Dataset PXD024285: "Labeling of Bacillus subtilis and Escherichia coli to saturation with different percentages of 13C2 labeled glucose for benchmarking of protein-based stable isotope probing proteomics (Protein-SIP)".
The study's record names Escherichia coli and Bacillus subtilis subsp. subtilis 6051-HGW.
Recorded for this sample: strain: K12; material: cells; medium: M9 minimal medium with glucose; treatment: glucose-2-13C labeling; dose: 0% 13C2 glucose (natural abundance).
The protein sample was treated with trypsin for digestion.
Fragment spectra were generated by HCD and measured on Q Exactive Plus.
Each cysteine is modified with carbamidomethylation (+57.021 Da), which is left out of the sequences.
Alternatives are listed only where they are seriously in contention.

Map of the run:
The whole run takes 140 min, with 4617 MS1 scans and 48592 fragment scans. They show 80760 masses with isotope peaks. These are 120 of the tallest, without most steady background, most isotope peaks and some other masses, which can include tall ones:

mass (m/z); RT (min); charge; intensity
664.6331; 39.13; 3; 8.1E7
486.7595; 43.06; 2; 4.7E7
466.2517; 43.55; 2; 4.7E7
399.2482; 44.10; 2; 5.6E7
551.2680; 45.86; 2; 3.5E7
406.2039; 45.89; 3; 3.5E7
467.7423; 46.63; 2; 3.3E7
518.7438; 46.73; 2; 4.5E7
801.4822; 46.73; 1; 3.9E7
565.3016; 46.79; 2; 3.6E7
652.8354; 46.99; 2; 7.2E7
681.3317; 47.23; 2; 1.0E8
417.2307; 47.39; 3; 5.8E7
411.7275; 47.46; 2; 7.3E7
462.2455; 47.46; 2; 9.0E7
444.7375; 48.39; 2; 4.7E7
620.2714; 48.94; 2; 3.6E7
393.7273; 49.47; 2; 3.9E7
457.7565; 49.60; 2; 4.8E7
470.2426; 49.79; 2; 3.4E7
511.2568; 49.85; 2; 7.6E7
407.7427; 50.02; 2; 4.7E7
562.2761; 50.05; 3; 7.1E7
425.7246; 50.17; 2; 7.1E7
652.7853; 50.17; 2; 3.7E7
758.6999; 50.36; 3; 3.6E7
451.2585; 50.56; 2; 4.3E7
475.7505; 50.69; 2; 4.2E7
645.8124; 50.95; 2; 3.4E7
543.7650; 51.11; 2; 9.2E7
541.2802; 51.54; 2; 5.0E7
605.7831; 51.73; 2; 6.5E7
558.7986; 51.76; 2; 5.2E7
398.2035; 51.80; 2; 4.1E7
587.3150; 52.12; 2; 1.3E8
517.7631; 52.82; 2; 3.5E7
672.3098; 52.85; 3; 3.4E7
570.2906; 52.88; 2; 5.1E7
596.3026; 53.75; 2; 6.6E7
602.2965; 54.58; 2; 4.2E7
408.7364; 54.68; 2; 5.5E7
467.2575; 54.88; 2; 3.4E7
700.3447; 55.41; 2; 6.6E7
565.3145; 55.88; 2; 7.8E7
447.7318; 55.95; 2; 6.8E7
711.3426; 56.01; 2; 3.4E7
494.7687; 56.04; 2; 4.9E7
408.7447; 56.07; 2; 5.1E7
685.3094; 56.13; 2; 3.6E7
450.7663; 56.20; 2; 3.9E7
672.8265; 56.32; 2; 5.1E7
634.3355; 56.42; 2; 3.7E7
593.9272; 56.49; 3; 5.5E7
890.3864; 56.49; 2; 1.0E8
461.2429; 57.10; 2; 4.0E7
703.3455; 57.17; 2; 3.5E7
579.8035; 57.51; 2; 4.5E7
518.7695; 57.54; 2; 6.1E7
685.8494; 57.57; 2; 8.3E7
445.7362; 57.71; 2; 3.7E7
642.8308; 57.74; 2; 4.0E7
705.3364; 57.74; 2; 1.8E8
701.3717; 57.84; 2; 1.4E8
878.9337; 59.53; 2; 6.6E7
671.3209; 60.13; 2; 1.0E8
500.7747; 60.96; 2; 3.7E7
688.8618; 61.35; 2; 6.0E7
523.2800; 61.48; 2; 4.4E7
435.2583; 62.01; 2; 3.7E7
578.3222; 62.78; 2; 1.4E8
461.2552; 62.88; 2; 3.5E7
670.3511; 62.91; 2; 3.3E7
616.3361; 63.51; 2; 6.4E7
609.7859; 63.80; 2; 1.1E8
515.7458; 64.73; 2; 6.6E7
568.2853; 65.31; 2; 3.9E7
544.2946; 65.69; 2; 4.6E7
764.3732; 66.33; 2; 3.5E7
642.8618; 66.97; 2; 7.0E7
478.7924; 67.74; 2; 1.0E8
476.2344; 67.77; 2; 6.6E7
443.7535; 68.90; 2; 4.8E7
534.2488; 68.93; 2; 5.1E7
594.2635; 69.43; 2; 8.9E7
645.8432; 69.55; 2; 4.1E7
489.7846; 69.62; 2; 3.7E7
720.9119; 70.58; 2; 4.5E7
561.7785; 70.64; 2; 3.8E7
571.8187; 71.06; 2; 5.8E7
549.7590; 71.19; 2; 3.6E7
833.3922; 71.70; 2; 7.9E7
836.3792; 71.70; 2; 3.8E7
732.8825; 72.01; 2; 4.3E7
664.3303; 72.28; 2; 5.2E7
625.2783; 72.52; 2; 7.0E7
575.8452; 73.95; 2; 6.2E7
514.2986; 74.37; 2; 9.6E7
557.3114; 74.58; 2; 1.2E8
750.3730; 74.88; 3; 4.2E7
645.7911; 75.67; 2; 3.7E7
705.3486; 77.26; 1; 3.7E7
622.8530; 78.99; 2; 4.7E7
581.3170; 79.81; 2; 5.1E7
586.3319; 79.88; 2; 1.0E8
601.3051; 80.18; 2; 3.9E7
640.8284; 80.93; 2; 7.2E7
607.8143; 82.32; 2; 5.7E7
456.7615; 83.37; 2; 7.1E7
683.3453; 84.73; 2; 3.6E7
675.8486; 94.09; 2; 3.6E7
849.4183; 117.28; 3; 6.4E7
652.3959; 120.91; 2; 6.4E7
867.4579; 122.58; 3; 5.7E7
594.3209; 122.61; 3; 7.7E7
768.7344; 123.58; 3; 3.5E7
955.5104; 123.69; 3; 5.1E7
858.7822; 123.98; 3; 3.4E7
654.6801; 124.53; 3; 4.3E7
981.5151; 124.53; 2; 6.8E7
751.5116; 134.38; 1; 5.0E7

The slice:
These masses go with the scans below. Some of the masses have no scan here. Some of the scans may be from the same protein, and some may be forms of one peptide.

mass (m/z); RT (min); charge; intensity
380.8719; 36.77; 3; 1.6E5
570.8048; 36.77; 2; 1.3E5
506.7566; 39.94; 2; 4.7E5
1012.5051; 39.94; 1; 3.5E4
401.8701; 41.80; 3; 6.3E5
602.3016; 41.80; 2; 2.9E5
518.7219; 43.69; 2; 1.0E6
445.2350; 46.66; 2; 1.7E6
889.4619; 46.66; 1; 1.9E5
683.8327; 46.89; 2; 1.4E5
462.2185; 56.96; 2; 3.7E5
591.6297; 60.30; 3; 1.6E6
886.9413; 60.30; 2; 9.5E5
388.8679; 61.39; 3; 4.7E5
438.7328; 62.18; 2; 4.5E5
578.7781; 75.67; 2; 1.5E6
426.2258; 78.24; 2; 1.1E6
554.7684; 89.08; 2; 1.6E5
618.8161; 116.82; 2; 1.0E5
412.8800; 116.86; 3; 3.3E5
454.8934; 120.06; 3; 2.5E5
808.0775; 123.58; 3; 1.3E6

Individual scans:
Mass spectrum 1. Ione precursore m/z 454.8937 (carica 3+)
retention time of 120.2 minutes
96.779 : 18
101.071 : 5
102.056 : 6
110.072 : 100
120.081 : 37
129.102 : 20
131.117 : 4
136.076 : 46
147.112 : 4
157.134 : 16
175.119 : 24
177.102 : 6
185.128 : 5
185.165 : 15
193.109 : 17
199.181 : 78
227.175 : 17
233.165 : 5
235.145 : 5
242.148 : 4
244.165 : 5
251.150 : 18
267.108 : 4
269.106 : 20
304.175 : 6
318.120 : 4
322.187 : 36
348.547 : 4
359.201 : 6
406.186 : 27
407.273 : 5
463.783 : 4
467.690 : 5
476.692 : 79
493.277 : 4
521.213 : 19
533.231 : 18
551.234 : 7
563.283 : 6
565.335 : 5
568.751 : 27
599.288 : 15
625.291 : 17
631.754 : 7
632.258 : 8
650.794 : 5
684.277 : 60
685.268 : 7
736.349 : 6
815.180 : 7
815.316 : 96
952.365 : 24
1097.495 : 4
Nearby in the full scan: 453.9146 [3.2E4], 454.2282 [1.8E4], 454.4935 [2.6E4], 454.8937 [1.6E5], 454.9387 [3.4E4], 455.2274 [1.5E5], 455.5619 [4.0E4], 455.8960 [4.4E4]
Interpreted peaks: {"175.12": "y1 +R", "406.19": "y3 +CA", "521.21": "y4 +D", "684.28": "y5 +Y", "815.32": "y6 +M", "476.69": "y7++ +H", "533.23": "y8++ +L", "568.75": "y9++ +A", "625.29": "y10++ +L", "227.18": "b2 +LL", "467.69": "y7-H2O++", "199.18": "a2", "157.13": "int LA-CO", "185.13": "int LA", "251.15": "int LH", "269.11": "int HM", "322.19": "int ALH", "110.07": "imm(H)", "136.08": "imm(Y)"}
Leading candidate: LLALHMYDCAR (confidence 0.99)

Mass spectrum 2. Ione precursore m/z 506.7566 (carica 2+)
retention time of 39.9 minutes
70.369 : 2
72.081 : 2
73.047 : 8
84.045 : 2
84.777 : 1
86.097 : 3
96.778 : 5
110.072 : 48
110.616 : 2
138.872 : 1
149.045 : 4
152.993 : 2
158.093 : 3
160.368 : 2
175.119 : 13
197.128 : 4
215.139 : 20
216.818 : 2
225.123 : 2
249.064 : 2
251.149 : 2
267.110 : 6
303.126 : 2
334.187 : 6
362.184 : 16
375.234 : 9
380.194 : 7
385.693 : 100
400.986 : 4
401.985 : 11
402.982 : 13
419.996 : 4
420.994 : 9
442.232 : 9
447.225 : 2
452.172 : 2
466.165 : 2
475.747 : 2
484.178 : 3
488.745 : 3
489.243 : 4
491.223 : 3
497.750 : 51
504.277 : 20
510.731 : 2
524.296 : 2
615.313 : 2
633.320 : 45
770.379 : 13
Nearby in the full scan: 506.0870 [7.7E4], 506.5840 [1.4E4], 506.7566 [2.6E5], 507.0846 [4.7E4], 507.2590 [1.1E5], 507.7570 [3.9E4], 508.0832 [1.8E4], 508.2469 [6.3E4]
Interpreted peaks: {"175.12": "y1 +R", "375.23": "y3 +TV", "504.28": "y4 +E", "633.32": "y5 +E", "770.38": "y6 +H", "385.69": "y6++", "442.23": "y7++ +L", "380.19": "b3 +ELH", "158.09": "y1-NH3", "615.31": "y5-H2O", "225.12": "b2-H2O", "362.18": "b3-H2O", "491.22": "b4-H2O", "215.14": "a2", "497.75": "precursor-H2O++", "251.15": "int LH", "267.11": "int HE", "72.08": "imm(V)", "84.05": "imm(E-H2O)", "86.10": "imm(L/I)", "110.07": "imm(H)"}
Leading candidate: ELHEETVR (confidence 0.99)

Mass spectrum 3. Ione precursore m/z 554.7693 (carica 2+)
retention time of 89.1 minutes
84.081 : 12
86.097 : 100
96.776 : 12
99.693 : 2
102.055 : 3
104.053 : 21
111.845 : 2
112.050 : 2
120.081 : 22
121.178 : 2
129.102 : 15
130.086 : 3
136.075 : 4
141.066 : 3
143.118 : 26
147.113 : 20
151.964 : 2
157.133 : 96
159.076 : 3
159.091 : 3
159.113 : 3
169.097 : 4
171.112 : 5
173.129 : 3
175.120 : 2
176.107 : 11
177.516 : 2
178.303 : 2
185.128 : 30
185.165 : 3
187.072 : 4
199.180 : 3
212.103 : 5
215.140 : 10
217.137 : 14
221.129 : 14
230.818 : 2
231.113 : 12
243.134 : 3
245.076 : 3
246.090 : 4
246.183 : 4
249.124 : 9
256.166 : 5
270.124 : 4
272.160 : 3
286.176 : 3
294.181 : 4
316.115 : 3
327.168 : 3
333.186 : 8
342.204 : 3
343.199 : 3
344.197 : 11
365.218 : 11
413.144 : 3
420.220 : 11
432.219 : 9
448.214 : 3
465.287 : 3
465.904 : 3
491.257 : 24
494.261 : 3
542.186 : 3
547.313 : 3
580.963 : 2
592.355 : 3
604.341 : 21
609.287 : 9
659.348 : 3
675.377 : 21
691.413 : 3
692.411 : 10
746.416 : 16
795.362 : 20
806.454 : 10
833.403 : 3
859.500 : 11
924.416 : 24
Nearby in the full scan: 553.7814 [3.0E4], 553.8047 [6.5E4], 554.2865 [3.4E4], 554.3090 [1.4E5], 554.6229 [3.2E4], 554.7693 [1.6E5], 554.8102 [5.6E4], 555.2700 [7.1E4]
Interpreted peaks: {"147.11": "y1 +K", "294.18": "y2 +F", "365.22": "y3 +A", "494.26": "y4 +E", "609.29": "y5 +D", "795.36": "y6 +W", "924.42": "y7 +E", "185.13": "b2 +AI", "129.10": "y1-H2O", "130.09": "y1-NH3", "157.13": "a2", "286.18": "a3", "215.14": "int IE-CO", "243.13": "int IE", "245.08": "int DE", "316.12": "int DEA", "84.08": "imm(K-NH3)", "86.10": "imm(L/I)", "102.06": "imm(E)", "120.08": "imm(F)", "159.09": "imm(W)"}
Leading candidate: AIEWDEAFK (confidence 0.99)

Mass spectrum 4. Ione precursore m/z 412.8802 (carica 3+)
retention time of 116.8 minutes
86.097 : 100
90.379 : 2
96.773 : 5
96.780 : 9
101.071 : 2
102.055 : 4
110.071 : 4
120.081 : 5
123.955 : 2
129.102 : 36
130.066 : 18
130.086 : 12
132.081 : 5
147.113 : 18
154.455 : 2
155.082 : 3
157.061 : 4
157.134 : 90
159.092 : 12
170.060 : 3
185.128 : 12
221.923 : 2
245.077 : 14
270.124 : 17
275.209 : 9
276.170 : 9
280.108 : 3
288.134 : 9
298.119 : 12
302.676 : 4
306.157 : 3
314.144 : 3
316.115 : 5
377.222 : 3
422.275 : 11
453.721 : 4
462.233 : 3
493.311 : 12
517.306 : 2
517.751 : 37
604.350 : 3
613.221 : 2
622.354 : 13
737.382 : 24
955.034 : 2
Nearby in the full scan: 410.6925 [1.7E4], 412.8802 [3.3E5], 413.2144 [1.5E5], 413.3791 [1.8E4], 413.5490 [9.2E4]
Compared with scan 3, this peptide measures about 128.09 Da heavier. The peaks in common include scan 3's b2 and y1. Moved by the same mass: scan 3's y2 to 422.28 (y3 here), y3 to 493.31 (y4 here), y4 to 622.35 (y5 here), y5 to 737.38 (y6 here).
Interpreted peaks: {"147.11": "y1 +K", "275.21": "y2 +K", "422.28": "y3 +F", "493.31": "y4 +A", "622.35": "y5 +E", "737.38": "y6 +D", "462.23": "y7++ +W", "185.13": "b2 +AI", "129.10": "y1-H2O", "130.09": "y1-NH3", "604.35": "y5-H2O", "302.68": "y5-H2O++", "453.72": "y7-NH3++", "517.75": "y8-H2O++", "157.13": "a2", "245.08": "int DE", "276.17": "int FK", "316.12": "int DEA", "86.10": "imm(L/I)", "102.06": "imm(E)", "120.08": "imm(F)", "159.09": "imm(W)"}
Leading candidate: AIEWDEAFKK (confidence 0.99)

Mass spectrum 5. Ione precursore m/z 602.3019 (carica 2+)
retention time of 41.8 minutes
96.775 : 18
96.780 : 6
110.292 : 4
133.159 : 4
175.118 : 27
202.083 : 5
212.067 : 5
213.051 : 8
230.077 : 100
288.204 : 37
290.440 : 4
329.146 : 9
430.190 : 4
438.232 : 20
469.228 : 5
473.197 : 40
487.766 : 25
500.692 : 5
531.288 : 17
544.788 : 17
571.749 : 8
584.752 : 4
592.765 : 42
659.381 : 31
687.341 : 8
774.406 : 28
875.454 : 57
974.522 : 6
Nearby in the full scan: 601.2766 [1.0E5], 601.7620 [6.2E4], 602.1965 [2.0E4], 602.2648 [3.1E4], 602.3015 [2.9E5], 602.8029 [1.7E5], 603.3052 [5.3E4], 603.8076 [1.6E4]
Interpreted peaks: {"175.12": "y1 +R", "288.20": "y2 +L", "531.29": "y4 +NE", "659.38": "y5 +K", "774.41": "y6 +D", "875.45": "y7 +T", "438.23": "y7++", "974.52": "y8 +V", "487.77": "y8++", "544.79": "y9++ +N", "230.08": "b2 +DN", "329.15": "b3 +V", "430.19": "b4 +T", "212.07": "b2-H2O", "213.05": "b2-NH3", "202.08": "a2"}
Leading candidate: DNVTDKNELR (confidence 0.99)

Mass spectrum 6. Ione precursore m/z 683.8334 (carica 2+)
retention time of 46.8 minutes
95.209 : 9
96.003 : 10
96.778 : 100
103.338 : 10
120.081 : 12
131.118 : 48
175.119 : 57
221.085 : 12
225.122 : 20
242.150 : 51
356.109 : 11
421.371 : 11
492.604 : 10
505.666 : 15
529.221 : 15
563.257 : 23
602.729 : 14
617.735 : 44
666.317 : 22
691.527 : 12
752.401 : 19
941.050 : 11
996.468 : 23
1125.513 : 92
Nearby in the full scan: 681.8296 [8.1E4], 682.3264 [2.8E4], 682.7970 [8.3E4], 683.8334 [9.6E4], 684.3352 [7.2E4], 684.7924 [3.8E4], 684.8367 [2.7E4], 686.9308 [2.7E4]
Interpreted peaks: {"175.12": "y1 +R", "1125.51": "y8", "563.26": "y8++", "242.15": "b2 +IQ", "225.12": "b2-NH3"}
Leading candidate: IQYDIYHMQR (confidence 0.60); something unlisted (confidence 0.40)

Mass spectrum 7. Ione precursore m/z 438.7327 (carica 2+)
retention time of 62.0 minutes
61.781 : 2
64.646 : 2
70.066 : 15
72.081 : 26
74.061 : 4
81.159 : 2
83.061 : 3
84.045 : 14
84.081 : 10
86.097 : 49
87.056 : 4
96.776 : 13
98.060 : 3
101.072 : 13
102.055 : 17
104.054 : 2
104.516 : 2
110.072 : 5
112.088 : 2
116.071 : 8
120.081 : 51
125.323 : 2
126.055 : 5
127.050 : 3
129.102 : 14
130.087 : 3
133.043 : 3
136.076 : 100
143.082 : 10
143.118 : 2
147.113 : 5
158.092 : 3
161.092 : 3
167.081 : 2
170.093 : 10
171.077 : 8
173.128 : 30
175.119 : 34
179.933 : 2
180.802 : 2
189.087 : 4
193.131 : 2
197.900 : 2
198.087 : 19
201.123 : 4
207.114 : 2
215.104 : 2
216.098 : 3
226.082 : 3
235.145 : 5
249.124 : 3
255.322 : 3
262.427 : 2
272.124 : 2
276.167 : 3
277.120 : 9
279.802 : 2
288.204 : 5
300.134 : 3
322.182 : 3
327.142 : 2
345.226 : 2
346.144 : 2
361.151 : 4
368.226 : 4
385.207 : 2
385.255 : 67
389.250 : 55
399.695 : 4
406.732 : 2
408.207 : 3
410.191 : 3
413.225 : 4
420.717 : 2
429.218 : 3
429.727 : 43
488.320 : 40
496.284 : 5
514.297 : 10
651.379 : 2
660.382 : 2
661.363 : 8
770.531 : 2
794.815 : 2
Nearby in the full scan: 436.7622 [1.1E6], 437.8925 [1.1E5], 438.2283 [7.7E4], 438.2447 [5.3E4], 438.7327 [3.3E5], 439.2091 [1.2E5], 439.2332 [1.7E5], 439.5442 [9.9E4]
Interpreted peaks: {"175.12": "y1 +R", "288.20": "y2 +L", "385.26": "y3 +P", "514.30": "y4 +E", "661.36": "y5 +F", "216.10": "b2 +QS", "158.09": "y1-NH3", "368.23": "y3-NH3", "496.28": "y4-H2O", "322.18": "y5-H2O++", "198.09": "b2-H2O", "346.14": "b3-NH3", "101.07": "a1", "429.73": "precursor-H2O++", "70.07": "imm(P)", "84.05": "imm(E-H2O)", "86.10": "imm(L/I)", "102.06": "imm(E)", "112.09": "imm(R-NH3)", "120.08": "imm(F)"}
Leading candidate: QSFEPLR (confidence 0.98)

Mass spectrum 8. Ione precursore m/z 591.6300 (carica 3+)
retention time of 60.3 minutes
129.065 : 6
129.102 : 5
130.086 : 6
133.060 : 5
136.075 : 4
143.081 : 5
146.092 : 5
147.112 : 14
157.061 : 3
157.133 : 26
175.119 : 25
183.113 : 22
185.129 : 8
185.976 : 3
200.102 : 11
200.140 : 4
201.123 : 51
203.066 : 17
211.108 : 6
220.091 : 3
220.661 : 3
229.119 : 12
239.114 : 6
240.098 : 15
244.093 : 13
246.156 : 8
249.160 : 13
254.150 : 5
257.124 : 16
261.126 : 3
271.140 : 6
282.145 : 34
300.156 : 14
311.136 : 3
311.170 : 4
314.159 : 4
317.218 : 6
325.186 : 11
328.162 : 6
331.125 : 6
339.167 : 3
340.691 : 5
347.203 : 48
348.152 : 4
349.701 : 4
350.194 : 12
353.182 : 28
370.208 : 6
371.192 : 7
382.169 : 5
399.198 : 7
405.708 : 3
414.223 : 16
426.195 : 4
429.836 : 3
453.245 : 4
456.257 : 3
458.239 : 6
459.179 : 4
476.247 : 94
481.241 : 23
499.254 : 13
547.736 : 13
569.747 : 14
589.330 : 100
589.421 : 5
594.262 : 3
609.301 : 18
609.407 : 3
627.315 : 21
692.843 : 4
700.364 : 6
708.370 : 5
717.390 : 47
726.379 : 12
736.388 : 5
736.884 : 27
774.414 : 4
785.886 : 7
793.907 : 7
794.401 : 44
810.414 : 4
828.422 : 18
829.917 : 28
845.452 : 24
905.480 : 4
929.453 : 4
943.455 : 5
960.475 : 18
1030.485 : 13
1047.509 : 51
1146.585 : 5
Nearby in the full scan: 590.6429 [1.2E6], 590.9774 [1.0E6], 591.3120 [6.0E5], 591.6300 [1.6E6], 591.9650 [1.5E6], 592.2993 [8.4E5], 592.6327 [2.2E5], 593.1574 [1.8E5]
Interpreted peaks: {"175.12": "y1 +R", "246.16": "y2 +A", "347.20": "y3 +T", "476.25": "y4 +E", "589.33": "y5 +L", "717.39": "y6 +Q", "845.45": "y7 +Q", "960.48": "y8 +D", "1047.51": "y9 +S", "1146.59": "y10 +V", "229.12": "b2 +EV", "300.16": "b3 +A", "371.19": "b4 +A", "499.25": "b5 +Q", "627.32": "b6 +Q", "726.38": "b7 +V", "458.24": "y4-H2O", "700.36": "y6-NH3", "350.19": "y6-H2O++", "828.42": "y7-NH3", "414.22": "y7-H2O++", "943.46": "y8-NH3", "1030.49": "y9-NH3", "692.84": "y12-H2O++", "211.11": "b2-H2O", "282.15": "b3-H2O", "353.18": "b4-H2O", "481.24": "b5-H2O", "609.30": "b6-H2O", "708.37": "b7-H2O", "201.12": "a2", "143.08": "int AA", "200.10": "int AQ", "203.07": "int SD", "244.09": "int DQ", "257.12": "int QQ", "271.14": "int AAQ", "328.16": "int AQQ", "331.13": "int SDQ", "370.21": "int QQL", "399.20": "int AAQQ"}
Leading candidate: EVAAQQVSDQQLETAR (confidence 0.99)

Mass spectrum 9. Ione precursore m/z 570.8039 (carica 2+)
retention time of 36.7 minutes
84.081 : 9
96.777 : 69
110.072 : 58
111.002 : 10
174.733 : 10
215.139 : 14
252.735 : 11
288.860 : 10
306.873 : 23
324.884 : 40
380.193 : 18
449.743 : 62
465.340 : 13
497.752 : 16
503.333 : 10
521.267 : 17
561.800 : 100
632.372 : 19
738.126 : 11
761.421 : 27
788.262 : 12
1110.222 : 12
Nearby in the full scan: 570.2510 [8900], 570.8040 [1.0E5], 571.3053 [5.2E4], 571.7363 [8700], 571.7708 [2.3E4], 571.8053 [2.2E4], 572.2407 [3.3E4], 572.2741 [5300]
Against scan 2, this peptide measures about 128.09 Da heavier. Recurring here: that scan's b3. Moved by the same mass, divided by the ion's charge: scan 2's y3 to 503.33 (y4 here), y4 to 632.37 (y5 here), y5 to 761.42 (y6 here), y6++ to 449.74 (y7++ here).
Interpreted peaks: {"503.33": "y4", "632.37": "y5 +E", "761.42": "y6 +E", "449.74": "y7++ +H", "380.19": "b3 +ELH", "497.75": "b8++", "215.14": "a2", "561.80": "precursor-H2O++", "84.08": "imm(K-NH3)", "110.07": "imm(H)"}
Leading candidate: ELHEETVRK (confidence 0.99)

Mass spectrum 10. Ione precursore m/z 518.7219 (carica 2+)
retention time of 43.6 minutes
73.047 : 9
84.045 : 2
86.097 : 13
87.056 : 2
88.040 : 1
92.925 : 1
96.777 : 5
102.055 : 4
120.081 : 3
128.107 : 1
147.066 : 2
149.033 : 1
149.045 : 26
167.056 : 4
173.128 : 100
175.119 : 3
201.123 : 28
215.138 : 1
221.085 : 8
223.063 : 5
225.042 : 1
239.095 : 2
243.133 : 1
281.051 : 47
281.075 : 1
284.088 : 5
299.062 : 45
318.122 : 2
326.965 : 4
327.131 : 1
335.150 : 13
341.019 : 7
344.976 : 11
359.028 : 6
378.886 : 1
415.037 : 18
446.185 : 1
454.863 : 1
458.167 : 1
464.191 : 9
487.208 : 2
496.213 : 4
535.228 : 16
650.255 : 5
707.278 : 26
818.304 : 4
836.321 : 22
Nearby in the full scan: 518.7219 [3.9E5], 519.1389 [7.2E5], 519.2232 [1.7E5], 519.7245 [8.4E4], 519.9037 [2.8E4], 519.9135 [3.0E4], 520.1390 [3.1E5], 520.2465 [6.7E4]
Interpreted peaks: {"175.12": "y1 +R", "335.15": "y2 +C", "464.19": "y3 +E", "535.23": "y4 +A", "650.26": "y5 +D", "707.28": "y6 +G", "836.32": "y7 +E", "201.12": "b2 +SL", "318.12": "y2-NH3", "446.19": "y3-H2O", "818.30": "y7-H2O", "173.13": "a2", "215.14": "int LE-CO", "243.13": "int LE", "84.05": "imm(E-H2O)", "86.10": "imm(L/I)", "88.04": "imm(D)", "102.06": "imm(E)"}
Leading candidate: SLEGDAECR (confidence 0.99)

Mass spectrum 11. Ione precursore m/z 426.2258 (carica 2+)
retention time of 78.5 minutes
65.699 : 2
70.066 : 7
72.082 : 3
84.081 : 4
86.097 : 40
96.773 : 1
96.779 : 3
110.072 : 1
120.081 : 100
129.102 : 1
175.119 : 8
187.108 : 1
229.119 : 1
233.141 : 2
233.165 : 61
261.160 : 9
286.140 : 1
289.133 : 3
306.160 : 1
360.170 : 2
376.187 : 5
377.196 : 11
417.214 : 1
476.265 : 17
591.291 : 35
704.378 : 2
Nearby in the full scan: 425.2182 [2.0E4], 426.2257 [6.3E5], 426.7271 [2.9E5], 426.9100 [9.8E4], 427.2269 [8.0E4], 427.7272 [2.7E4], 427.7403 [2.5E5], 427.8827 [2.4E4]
Interpreted peaks: {"175.12": "y1 +R", "306.16": "y2 +M", "377.20": "y3 +A", "476.27": "y4 +V", "591.29": "y5 +D", "704.38": "y6 +L", "261.16": "b2 +FL", "376.19": "b3 +D", "289.13": "y2-NH3", "360.17": "y3-NH3", "233.17": "a2", "229.12": "int LD", "286.14": "int DVA", "72.08": "imm(V)", "86.10": "imm(L/I)", "120.08": "imm(F)"}
Leading candidate: FLDVAMR (confidence 0.99)

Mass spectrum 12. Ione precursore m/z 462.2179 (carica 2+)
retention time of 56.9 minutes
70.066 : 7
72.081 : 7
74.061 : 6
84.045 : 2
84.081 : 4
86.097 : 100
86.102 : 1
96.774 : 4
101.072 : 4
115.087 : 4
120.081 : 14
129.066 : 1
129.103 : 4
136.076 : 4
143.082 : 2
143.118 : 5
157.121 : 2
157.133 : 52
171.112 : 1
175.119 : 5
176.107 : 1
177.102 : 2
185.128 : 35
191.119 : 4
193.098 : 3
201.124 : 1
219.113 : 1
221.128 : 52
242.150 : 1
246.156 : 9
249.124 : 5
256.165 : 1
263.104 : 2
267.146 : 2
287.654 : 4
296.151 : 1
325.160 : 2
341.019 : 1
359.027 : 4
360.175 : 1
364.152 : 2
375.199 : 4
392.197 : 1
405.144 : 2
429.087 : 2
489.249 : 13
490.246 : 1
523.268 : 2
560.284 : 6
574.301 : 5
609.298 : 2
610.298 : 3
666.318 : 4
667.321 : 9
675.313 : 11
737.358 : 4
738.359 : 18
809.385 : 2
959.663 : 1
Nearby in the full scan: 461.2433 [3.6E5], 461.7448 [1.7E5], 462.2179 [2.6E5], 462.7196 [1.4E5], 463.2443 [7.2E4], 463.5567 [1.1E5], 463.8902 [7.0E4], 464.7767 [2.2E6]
Interpreted peaks: {"392.20": "y4", "489.25": "y5 +P", "560.28": "y6 +A", "675.31": "y7 +D", "249.12": "b2 +TF", "364.15": "b3 +D", "129.10": "y1-H2O", "74.06": "a1", "221.13": "a2", "70.07": "imm(P)", "84.08": "imm(K-NH3)", "120.08": "imm(F)"}
Leading candidate: TFDAPGGMK (confidence 0.99)
Another precursor seems to contribute: LAAGSFEAR [z=2] - y1 175.12, b2 185.13, y2 246.16, b3 256.17, y3 375.20, y5 609.30, y6 666.32, y7 737.36

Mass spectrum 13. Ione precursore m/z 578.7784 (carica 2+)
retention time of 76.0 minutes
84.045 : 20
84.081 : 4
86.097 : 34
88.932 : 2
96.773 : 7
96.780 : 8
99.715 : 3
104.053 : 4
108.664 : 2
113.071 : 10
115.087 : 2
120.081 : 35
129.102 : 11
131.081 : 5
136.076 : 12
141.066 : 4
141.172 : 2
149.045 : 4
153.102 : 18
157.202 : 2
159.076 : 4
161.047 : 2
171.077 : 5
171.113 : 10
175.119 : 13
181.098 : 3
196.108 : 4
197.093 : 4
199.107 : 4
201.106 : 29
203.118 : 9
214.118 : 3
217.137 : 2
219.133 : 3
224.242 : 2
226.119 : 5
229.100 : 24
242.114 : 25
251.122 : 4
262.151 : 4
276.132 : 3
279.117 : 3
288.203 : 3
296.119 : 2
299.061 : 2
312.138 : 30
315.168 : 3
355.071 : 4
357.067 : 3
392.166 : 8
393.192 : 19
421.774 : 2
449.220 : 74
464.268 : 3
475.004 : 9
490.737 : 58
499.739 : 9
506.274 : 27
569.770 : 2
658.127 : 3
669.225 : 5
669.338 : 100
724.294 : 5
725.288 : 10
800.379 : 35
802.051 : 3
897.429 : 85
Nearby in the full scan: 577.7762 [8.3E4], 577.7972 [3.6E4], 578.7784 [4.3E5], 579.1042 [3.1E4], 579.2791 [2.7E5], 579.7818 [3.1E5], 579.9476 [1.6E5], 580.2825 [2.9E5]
Interpreted peaks: {"175.12": "y1 +R", "262.15": "y2 +S", "393.19": "y3 +M", "506.27": "y4 +L", "669.34": "y5 +Y", "800.38": "y6 +M", "897.43": "y7 +P", "449.22": "y7++", "499.74": "y8++ +T", "159.08": "b2 +AS", "490.74": "y8-H2O++", "141.07": "b2-H2O", "242.11": "b3-H2O", "131.08": "a2", "569.77": "precursor-H2O++", "171.11": "int TP-CO", "181.10": "int TP-H2O", "199.11": "int TP", "201.11": "int PM-CO", "229.10": "int PM", "392.17": "int PMY", "86.10": "imm(L/I)", "104.05": "imm(M)", "136.08": "imm(Y)"}
Leading candidate: ASTPMYLMSR (confidence 0.99)

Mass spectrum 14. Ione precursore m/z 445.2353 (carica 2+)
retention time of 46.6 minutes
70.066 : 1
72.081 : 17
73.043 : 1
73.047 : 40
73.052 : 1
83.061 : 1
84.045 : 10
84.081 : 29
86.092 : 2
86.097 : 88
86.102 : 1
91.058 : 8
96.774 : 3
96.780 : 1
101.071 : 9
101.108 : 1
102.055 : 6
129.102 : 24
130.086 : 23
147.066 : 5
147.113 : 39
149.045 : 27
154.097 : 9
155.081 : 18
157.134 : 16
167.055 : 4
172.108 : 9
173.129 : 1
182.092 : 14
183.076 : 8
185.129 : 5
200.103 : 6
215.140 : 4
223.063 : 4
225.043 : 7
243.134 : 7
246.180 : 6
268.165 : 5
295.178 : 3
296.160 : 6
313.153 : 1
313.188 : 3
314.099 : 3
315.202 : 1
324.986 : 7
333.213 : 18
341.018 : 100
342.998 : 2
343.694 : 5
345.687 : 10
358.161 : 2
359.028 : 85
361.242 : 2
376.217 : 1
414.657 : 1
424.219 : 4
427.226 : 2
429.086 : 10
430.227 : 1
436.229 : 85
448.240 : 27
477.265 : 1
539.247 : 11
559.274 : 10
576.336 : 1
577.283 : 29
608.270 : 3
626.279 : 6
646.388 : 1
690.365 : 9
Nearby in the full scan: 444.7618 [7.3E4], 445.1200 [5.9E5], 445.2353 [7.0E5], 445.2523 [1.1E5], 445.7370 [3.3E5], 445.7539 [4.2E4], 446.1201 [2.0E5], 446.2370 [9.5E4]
Interpreted peaks: {"147.11": "y1 +K", "246.18": "y2 +V", "333.21": "y3 +S", "448.24": "y4 +D", "577.28": "y5 +E", "690.37": "y6 +L", "345.69": "y6++", "200.10": "b2 +QA", "313.19": "b3 +L", "129.10": "y1-H2O", "130.09": "y1-NH3", "315.20": "y3-H2O", "430.23": "y4-H2O", "559.27": "y5-H2O", "182.09": "b2-H2O", "183.08": "b2-NH3", "295.18": "b3-H2O", "296.16": "b3-NH3", "424.22": "b4-H2O", "539.25": "b5-H2O", "626.28": "b6-H2O", "101.07": "a1", "172.11": "a2", "436.23": "precursor-H2O++", "157.13": "int AL-CO", "185.13": "int AL", "215.14": "int LE-CO", "243.13": "int LE", "358.16": "int LED", "72.08": "imm(V)", "84.05": "imm(E-H2O)", "84.08": "imm(K-NH3)", "86.10": "imm(L/I)", "101.11": "imm(K)", "102.06": "imm(E)"}
Leading candidate: QALEDSVK (confidence 0.99)

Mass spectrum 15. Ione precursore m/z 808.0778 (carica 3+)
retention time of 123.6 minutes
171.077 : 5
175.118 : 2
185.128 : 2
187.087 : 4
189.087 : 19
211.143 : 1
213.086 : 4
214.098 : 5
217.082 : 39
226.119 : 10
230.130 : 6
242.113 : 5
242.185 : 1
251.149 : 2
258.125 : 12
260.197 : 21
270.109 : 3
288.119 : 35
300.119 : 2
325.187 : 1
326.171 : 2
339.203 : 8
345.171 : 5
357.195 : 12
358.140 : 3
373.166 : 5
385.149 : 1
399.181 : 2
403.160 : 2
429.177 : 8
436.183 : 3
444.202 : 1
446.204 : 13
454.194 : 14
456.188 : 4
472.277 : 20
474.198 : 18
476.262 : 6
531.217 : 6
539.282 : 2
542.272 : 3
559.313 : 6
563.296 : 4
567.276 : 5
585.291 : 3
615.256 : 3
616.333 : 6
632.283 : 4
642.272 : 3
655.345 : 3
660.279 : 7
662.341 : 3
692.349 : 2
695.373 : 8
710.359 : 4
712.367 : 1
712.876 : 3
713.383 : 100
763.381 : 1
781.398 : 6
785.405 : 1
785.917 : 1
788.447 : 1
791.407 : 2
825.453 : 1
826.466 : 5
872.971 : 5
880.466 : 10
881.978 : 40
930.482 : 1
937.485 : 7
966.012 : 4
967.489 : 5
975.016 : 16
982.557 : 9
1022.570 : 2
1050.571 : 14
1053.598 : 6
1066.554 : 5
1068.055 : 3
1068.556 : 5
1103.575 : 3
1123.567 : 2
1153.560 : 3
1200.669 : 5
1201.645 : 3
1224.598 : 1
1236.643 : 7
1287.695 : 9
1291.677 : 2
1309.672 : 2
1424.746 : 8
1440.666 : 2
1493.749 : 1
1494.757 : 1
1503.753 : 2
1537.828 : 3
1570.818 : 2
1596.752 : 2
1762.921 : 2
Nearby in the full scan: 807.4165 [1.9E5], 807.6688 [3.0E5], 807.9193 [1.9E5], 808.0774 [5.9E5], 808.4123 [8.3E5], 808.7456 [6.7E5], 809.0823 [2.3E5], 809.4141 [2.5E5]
Interpreted peaks: {"260.20": "y2 +LK", "472.28": "y4 +PD", "559.31": "y5 +S", "616.33": "y6 +G", "713.38": "y7 +P", "357.20": "y7++", "826.47": "y8 +L", "982.56": "y10 +VG", "1053.60": "y11 +A", "1200.67": "y12 +F", "1287.70": "y13 +S", "1424.75": "y14 +H", "712.88": "y14++", "1537.83": "y15 +L", "881.98": "y17++ +PQ", "975.02": "y18++ +W", "1068.06": "y19++ +W", "1103.58": "y20++ +A", "217.08": "b2 +SE", "288.12": "b3 +A", "474.20": "b4 +W", "660.28": "b5 +W", "1440.67": "b12", "1596.75": "b14 +VG", "242.19": "y2-H2O", "695.37": "y7-H2O", "872.97": "y17-H2O++", "966.01": "y18-H2O++", "270.11": "b3-H2O", "456.19": "b4-H2O", "642.27": "b5-H2O", "189.09": "a2", "446.20": "a4", "632.28": "a5", "211.14": "int LP", "213.09": "int PD", "226.12": "int PQ", "230.13": "int AW-CO", "242.11": "int PGS", "251.15": "int LH", "258.13": "int AW", "300.12": "int SPD", "325.19": "int GLPG", "326.17": "int PDL", "339.20": "int PQL", "345.17": "int WW-CO", "373.17": "int WW", "444.20": "int AWW", "454.19": "int PGSPD", "476.26": "int PQLH", "563.30": "int PQLHS", "567.28": "int PGSPDL", "710.36": "int PQLHSF", "1068.56": "y19++ isotope"}
Leading candidate: SEAWWPQLHSFAVGLPGSPDLK (confidence 0.99)

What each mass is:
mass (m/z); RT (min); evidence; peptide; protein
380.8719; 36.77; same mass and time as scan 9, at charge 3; ELHEETVRK; asnB
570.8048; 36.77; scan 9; ELHEETVRK; asnB
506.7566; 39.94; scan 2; ELHEETVR; asnB
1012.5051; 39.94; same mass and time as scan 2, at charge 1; ELHEETVR; asnB
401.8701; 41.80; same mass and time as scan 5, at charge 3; DNVTDKNELR; asnB
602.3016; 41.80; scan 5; DNVTDKNELR; asnB
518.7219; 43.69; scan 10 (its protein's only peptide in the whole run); SLEGDAECR; frmR (rests on one peptide)
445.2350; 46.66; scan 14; QALEDSVK; asnB
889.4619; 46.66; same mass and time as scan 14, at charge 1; QALEDSVK; asnB
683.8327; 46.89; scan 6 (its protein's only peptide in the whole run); IQYDIYHMQR (uncertain); hyi, if the peptide is right (rests on one peptide)
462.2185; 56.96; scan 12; TFDAPGGMK; dsbG
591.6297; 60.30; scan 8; EVAAQQVSDQQLETAR; asnB
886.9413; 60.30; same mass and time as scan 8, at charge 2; EVAAQQVSDQQLETAR; asnB
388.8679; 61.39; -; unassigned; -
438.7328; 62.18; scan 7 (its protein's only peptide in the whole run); QSFEPLR; yigA (rests on one peptide)
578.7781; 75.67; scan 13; ASTPMYLMSR; asnB
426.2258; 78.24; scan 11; FLDVAMR; asnB
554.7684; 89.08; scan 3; AIEWDEAFK; asnB
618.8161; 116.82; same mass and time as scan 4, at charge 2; AIEWDEAFKK; asnB
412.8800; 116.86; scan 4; AIEWDEAFKK; asnB
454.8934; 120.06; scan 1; LLALHMYDCAR; asnB
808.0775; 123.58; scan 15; SEAWWPQLHSFAVGLPGSPDLK; asnB

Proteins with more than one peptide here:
- Scans 1, 2, 3, 4, 5, 8, 9, 11, 13, 14 and 15: 11 peptides of Asparagine synthetase B [glutamine-hydrolyzing] (asnB, P22106). These scans cover residues 204-221, 261-282, 326-335, 369-388, 409-415, 467-482 and 528-537 of its 554 residues.